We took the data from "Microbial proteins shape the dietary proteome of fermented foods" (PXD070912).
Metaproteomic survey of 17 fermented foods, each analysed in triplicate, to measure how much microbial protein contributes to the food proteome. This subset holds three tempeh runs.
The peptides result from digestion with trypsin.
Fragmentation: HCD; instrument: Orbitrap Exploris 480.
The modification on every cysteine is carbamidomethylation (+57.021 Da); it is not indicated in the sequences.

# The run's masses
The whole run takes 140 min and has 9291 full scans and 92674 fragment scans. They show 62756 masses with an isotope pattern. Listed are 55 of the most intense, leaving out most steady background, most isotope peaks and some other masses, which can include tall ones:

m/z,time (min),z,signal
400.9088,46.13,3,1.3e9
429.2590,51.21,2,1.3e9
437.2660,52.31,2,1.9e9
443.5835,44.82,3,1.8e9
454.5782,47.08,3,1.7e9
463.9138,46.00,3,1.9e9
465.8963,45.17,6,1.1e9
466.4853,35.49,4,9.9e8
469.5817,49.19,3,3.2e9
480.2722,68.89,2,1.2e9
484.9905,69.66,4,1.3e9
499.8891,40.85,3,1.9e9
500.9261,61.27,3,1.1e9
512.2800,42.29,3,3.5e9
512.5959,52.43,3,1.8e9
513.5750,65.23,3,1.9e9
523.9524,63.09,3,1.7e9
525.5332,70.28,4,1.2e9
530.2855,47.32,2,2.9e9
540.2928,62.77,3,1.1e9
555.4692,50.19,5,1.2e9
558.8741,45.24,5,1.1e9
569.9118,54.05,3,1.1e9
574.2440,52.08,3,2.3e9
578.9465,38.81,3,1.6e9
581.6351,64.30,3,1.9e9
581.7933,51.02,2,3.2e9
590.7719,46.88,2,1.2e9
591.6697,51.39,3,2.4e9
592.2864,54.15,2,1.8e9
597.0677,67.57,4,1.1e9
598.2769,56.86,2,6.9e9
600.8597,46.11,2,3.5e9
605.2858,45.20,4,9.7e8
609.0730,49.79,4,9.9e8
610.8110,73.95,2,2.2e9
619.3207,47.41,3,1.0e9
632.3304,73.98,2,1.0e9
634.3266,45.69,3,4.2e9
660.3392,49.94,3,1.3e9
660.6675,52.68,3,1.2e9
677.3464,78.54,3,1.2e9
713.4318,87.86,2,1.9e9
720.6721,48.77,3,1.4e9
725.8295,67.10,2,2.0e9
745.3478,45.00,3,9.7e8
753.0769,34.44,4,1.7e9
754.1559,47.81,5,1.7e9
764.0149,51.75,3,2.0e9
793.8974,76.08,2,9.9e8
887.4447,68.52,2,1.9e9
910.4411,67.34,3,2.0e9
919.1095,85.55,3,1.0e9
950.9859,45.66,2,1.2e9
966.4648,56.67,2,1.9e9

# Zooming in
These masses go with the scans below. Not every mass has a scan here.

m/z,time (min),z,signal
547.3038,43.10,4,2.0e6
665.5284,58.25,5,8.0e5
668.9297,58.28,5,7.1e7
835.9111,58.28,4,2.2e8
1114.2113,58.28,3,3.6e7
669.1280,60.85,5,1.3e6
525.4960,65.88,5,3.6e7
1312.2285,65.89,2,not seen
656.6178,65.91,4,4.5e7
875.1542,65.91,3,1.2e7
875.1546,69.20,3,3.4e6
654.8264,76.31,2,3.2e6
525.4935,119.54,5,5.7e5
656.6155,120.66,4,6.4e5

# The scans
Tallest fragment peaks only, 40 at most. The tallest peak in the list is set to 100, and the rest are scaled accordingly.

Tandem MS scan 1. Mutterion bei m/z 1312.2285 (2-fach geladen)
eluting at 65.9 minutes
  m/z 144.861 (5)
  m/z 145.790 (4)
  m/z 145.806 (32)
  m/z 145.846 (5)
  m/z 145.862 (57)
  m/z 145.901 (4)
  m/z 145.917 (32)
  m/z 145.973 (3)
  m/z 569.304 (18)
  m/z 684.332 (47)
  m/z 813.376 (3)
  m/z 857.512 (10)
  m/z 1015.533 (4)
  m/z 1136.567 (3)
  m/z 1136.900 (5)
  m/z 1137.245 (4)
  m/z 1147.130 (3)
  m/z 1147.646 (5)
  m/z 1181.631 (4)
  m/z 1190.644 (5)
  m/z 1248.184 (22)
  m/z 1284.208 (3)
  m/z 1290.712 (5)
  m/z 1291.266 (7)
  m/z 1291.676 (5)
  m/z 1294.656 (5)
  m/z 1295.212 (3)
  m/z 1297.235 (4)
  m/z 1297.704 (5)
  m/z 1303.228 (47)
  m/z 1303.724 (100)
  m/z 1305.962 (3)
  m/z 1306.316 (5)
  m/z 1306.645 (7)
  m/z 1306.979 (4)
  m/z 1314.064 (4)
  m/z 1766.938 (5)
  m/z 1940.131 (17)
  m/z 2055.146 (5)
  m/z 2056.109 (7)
Labelled peaks:
857.512 y9
1940.131 y18
2055.146 y19 +D
569.304 b5
684.332 b6 +D
813.376 b7 +E
1766.938 b15
1147.130 b21++
1190.644 b22++ +S
1181.631 b22-H2O++
1303.228 p-H2O++
1303.724 p-H2O++ isotope
Peptide call: LRSPDDERKQIVTVEGGLSVISPK (prob. 0.90)

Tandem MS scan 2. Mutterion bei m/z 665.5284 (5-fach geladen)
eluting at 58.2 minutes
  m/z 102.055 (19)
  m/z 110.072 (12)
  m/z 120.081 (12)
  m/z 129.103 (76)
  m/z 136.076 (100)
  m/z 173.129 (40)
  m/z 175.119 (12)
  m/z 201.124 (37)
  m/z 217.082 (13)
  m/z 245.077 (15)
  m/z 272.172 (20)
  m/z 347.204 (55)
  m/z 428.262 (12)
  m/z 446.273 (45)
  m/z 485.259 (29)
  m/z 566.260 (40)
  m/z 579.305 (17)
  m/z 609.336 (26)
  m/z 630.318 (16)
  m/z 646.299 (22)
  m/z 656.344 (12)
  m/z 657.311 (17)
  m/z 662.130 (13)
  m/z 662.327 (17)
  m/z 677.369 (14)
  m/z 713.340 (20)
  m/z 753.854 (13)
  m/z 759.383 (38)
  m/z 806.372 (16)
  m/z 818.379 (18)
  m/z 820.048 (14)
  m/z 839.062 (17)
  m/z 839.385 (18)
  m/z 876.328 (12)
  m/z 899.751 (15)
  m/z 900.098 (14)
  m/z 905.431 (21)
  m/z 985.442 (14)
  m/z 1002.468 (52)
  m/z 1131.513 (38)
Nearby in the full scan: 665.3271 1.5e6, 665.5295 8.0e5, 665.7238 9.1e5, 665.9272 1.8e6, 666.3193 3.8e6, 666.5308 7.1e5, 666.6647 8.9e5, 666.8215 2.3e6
Labelled peaks: none
Peptide call: no reliable match

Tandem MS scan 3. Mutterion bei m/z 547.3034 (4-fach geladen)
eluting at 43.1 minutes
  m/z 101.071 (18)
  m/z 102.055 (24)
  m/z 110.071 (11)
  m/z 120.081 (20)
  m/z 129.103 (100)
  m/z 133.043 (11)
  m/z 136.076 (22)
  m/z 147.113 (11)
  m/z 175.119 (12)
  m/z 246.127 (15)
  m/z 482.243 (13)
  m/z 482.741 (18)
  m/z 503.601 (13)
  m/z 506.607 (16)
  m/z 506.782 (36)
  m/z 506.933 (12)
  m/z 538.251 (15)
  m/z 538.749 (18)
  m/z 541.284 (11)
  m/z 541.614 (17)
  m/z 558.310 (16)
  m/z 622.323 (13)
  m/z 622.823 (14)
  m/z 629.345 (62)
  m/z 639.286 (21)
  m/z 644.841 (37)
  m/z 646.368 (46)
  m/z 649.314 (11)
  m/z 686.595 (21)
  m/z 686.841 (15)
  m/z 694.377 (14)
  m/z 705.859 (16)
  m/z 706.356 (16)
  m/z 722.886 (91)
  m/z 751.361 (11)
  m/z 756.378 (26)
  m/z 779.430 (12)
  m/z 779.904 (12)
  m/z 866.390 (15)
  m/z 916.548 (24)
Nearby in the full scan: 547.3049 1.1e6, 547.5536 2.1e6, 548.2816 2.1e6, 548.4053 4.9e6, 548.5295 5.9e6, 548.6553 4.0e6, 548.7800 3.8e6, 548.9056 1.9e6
Labelled peaks:
147.113 y1 +K
916.548 y8
644.841 y11++ +DEQ
694.377 y12++ +V
722.886 y13++ +G
779.430 y14++ +I
558.310 b5
629.345 b6 +A
129.103 y1-H2O
120.081 b2-H2O++
541.284 b5-NH3
101.071 immonium Q
102.055 immonium E
Peptide call: KQAVMAIGVDEQPSKESLKK (prob. 0.90)

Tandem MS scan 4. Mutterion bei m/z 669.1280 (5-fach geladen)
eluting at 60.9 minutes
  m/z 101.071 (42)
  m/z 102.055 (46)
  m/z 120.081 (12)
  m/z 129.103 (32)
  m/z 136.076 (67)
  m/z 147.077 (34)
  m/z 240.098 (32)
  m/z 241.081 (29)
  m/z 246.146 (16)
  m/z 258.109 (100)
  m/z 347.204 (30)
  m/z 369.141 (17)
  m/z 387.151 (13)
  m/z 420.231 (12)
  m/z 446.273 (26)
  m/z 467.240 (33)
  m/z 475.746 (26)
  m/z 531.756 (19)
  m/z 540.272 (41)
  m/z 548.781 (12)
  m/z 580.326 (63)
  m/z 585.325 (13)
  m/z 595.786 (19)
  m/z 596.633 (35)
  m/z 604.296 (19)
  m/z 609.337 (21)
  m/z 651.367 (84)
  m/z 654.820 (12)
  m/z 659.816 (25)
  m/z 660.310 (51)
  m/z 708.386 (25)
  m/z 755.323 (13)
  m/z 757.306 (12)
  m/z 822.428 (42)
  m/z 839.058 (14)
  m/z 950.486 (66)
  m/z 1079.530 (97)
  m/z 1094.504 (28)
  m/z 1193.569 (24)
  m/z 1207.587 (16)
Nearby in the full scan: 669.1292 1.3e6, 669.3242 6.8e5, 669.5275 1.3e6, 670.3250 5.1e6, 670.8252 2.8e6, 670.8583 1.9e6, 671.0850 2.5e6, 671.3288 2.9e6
Labelled peaks:
347.204 y3 +ATR
446.273 y4 +V
609.337 y5 +Y
950.486 y9-NH3
475.746 y9-NH3++
101.071 immonium Q
102.055 immonium E
136.076 immonium Y
Peptide call: KVDEYGNVEKQTDEYGNPVHAASVTYVATR as its M+1 isotope (prob. 0.30)

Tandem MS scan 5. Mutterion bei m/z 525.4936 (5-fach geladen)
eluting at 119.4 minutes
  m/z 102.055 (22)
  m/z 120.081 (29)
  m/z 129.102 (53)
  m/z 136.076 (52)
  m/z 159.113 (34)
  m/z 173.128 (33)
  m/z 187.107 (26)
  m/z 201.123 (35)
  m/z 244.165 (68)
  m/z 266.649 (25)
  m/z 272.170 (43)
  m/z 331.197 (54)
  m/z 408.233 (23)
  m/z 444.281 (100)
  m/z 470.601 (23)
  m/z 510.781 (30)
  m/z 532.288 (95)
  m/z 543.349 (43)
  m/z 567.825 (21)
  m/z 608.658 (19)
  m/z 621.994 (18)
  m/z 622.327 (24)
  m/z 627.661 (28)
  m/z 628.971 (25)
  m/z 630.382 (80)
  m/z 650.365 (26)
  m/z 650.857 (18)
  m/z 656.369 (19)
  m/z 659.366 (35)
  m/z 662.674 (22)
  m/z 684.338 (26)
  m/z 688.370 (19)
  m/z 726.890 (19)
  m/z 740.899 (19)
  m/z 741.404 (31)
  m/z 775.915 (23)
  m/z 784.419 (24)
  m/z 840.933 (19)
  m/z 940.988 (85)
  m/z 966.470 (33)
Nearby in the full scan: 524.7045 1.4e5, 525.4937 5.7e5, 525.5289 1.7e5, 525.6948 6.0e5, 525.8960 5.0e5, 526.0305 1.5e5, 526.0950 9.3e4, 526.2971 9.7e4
Labelled peaks:
244.165 y2 +PK
331.197 y3 +S
444.281 y4 +I
543.349 y5 +V
630.382 y6 +S
608.658 b16+++
940.988 b17++ +G
627.661 b17+++
129.102 y1-H2O
102.055 immonium E
Peptide call: LRSPDDERKQIVTVEGGLSVISPK (prob. 0.90)

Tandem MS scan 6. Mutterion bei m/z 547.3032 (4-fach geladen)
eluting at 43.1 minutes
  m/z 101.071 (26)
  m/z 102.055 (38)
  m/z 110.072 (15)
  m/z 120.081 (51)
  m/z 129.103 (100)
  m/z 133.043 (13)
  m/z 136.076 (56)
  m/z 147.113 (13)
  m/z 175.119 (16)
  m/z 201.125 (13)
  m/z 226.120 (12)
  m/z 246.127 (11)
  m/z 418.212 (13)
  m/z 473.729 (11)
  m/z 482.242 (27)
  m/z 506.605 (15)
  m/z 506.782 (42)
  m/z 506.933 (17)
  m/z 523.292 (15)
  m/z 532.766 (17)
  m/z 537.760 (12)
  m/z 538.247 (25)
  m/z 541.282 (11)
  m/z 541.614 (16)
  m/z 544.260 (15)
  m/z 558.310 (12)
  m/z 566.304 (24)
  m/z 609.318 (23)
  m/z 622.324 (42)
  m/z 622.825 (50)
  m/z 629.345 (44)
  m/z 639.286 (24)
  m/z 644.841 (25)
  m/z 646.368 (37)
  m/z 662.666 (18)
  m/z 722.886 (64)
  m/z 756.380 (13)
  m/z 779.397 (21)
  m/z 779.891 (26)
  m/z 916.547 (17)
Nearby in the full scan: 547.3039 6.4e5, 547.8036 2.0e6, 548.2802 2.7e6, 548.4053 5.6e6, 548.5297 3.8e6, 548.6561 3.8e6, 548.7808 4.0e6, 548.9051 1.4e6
The same precursor as scan 3 and at about the same time. Shared peaks include that scan's b5, b6, y1, y8, y11++ and y13++.
Labelled peaks:
147.113 y1 +K
916.547 y8
644.841 y11++ +DEQ
722.886 y13++ +GV
558.310 b5
629.345 b6 +A
129.103 y1-H2O
120.081 b2-H2O++
541.282 b5-NH3
101.071 immonium Q
102.055 immonium E
Peptide call: KQAVMAIGVDEQPSKESLKK (prob. 0.90)

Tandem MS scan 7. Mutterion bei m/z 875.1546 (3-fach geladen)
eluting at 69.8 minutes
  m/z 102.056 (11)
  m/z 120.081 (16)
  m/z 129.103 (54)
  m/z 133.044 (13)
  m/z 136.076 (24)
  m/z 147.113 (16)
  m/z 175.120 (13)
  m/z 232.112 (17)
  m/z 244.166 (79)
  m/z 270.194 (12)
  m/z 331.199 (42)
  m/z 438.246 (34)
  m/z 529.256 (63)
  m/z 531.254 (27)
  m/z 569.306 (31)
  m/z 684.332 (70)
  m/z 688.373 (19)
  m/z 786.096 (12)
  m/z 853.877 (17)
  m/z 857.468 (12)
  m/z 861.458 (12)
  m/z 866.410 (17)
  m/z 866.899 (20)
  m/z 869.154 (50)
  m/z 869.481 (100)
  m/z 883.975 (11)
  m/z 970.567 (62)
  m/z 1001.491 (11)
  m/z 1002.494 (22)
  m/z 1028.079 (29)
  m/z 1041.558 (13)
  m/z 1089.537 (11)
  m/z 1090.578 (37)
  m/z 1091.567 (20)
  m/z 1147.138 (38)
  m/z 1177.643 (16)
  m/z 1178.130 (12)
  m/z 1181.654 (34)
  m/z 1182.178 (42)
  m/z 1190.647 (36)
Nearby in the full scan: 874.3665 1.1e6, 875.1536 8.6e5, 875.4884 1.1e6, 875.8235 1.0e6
The same neutral mass as scan 1, at another charge, but 4 min later. Shared peaks include that scan's b5, b6, b21++ and b22++.
Labelled peaks:
147.113 y1 +K
244.166 y2 +P
331.199 y3 +S
970.567 y18++
1028.079 y19++ +D
1177.643 y22++ +SPD
270.194 b2 +LR
569.306 b5 +SPD
684.332 b6 +D
883.975 b15++
1147.138 b21++
1190.647 b22++ +S
129.103 y1-H2O
1181.654 b22-H2O++
869.154 p-H2O+++
869.481 p-NH3+++
102.056 immonium E
Peptide call: LRSPDDERKQIVTVEGGLSVISPK (prob. 0.90)

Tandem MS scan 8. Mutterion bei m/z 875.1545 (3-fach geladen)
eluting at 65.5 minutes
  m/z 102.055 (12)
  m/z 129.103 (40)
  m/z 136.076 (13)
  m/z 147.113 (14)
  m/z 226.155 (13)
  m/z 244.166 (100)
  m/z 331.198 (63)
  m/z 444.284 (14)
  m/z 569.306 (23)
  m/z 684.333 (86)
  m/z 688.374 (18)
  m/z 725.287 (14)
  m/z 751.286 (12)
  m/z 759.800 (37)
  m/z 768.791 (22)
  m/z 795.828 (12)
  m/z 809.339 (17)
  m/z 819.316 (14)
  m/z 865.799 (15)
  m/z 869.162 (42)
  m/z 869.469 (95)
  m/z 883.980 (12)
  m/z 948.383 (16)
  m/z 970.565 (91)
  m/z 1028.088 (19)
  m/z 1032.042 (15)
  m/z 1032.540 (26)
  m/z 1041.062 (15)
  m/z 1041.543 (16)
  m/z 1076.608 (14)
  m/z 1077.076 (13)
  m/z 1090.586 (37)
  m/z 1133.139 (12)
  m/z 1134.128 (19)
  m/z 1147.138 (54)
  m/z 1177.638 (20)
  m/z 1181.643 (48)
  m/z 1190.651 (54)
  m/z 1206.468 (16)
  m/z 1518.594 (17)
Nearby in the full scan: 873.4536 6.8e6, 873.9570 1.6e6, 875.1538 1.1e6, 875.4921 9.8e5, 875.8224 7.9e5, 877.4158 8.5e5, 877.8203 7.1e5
Same precursor as scan 7, but 4 min earlier. Shared peaks include scan 7's b21++, b22++, y1, y2, y3, y18++, y19++ and y22++.
Labelled peaks:
147.113 y1 +K
244.166 y2 +P
331.198 y3 +S
444.284 y4 +I
970.565 y18++
1028.088 y19++ +D
1134.128 y21++ +PD
1177.638 y22++ +S
569.306 b5
684.333 b6 +D
883.980 b15++
1041.062 b19++
1090.586 b20++ +V
1147.138 b21++ +I
1190.651 b22++ +S
129.103 y1-H2O
226.155 y2-H2O
1077.076 y20-NH3++
1032.042 b19-H2O++
1032.540 b19-NH3++
1181.643 b22-H2O++
869.162 p-H2O+++
869.469 p-NH3+++
102.055 immonium E
Peptide call: LRSPDDERKQIVTVEGGLSVISPK (prob. 0.90)

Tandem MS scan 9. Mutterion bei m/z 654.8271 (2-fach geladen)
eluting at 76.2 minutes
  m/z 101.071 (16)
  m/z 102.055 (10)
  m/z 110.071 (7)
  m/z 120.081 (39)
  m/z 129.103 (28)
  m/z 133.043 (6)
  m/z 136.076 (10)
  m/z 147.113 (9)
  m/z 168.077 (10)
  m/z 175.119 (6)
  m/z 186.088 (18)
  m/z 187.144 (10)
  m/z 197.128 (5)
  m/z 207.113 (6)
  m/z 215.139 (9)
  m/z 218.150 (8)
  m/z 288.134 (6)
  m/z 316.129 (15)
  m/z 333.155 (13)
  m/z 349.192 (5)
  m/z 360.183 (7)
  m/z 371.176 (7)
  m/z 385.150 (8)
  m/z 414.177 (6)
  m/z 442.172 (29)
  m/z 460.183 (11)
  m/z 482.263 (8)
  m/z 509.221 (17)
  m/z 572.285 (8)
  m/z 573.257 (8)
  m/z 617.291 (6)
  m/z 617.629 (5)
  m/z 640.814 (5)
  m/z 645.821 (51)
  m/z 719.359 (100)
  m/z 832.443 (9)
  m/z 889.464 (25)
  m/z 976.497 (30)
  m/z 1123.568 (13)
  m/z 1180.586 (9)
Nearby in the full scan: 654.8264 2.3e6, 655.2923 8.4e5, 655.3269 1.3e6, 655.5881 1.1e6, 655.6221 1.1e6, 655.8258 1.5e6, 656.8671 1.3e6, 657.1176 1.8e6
Labelled peaks:
147.113 y1 +K
218.150 y2 +A
349.192 y3 +M
509.221 y4 +C
719.359 y6 +PI
360.183 y6++
832.443 y7 +L
889.464 y8 +G
976.497 y9 +S
1123.568 y10 +F
1180.586 y11 +G
186.088 b2 +QG
333.155 b3 +F
129.103 y1-H2O
168.077 b2-H2O
316.129 b3-NH3
460.183 b5-NH3
572.285 b6-H2O
101.071 a1
645.821 p-H2O++
371.176 internal-PIC
573.257 internal-PICMA
120.081 immonium F
133.043 immonium C(cam)
Peptide call: QGFSGLPICMAK (prob. 0.99)

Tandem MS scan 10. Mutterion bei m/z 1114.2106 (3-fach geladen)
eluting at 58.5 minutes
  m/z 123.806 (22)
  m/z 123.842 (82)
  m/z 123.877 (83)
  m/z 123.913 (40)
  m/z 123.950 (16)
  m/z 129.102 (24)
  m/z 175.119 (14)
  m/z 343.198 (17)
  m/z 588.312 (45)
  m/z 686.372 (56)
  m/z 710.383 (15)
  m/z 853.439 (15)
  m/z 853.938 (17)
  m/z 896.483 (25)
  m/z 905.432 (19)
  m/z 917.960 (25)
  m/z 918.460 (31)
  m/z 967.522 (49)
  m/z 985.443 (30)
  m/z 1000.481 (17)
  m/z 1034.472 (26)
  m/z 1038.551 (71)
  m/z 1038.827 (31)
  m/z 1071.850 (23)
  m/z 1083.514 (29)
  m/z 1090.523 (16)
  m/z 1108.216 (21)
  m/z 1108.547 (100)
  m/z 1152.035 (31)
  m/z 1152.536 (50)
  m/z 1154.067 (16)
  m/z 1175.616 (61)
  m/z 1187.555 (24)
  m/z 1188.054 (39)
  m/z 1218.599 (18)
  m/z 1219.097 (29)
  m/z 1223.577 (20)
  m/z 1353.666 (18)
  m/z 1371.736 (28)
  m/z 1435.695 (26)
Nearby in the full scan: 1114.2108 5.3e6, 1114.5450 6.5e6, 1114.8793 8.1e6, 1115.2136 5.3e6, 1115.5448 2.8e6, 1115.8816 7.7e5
Labelled peaks:
175.119 y1 +R
710.383 y6
896.483 y8 +SV
967.522 y9 +A
1038.551 y10 +A
1175.616 y11 +H
588.312 y11++
1371.736 y13 +PV
686.372 y13++
853.439 y16++ +YGN
917.960 y17++ +E
1154.067 y21++
1218.599 y22++ +E
1353.666 y25++ +GNV
343.198 b3 +KVD
905.432 b8
1034.472 b9 +E
985.443 b17++
1083.514 b19++ +PV
1152.035 b20++ +H
1187.555 b21++ +A
1108.216 p-H2O+++
1108.547 p-NH3+++
853.938 y16++ isotope
918.460 y17++ isotope
1152.536 b20++ isotope
1188.054 b21++ isotope
1219.097 y22++ isotope
Peptide call: KVDEYGNVEKQTDEYGNPVHAASVTYVATR (prob. 0.90)

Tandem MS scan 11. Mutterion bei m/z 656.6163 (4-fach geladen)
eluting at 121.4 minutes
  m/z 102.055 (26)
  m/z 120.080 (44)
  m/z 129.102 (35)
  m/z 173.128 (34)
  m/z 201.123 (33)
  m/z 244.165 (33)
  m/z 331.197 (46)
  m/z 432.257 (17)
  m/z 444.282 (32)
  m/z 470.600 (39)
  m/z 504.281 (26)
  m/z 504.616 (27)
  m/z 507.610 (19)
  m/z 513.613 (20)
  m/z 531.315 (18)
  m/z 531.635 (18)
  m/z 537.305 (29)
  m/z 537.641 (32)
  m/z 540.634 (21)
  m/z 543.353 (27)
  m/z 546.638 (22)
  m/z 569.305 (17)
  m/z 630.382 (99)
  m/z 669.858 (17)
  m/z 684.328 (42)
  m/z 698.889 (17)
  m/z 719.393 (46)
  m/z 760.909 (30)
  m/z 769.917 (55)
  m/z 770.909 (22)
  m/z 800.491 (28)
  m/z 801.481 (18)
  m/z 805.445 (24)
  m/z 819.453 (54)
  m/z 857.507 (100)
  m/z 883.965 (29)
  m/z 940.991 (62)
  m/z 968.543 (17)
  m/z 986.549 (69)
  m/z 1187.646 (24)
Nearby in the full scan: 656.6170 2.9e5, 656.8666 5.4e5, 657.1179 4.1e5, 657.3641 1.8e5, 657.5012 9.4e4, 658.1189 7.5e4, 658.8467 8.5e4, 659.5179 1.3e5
The same neutral mass as scan 5, in a different charge state, but 2 min later. The peaks in common include that scan's b17++, y2, y3, y4, y5 and y6.
Labelled peaks:
244.165 y2 +PK
331.197 y3 +S
444.282 y4 +I
543.353 y5 +V
630.382 y6 +S
800.491 y8 +GL
857.507 y9 +G
986.549 y10 +E
569.305 b5
684.328 b6 +D
669.858 b11++
719.393 b12++ +V
769.917 b13++ +T
513.613 b13+++
819.453 b14++ +V
546.638 b14+++
883.965 b15++ +E
940.991 b17++ +GG
129.102 y1-H2O
968.543 y10-H2O
760.909 b13-H2O++
173.128 internal-VT-CO
201.123 internal-VT
102.055 immonium E
Peptide call: LRSPDDERKQIVTVEGGLSVISPK (prob. 0.99)

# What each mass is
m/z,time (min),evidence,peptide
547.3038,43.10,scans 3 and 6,KQAVMAIGVDEQPSKESLKK
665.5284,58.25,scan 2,not assigned
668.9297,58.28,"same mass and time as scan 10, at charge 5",KVDEYGNVEKQTDEYGNPVHAASVTYVATR
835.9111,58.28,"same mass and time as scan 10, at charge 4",KVDEYGNVEKQTDEYGNPVHAASVTYVATR
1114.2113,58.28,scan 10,KVDEYGNVEKQTDEYGNPVHAASVTYVATR
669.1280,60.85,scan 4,KVDEYGNVEKQTDEYGNPVHAASVTYVATR as its M+1 isotope (only a guess)
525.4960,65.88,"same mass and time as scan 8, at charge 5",LRSPDDERKQIVTVEGGLSVISPK
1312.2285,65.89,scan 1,LRSPDDERKQIVTVEGGLSVISPK
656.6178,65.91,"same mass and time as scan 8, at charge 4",LRSPDDERKQIVTVEGGLSVISPK
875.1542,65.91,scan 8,LRSPDDERKQIVTVEGGLSVISPK
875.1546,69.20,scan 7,LRSPDDERKQIVTVEGGLSVISPK
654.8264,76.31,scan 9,QGFSGLPICMAK
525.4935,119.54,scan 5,LRSPDDERKQIVTVEGGLSVISPK
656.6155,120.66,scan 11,LRSPDDERKQIVTVEGGLSVISPK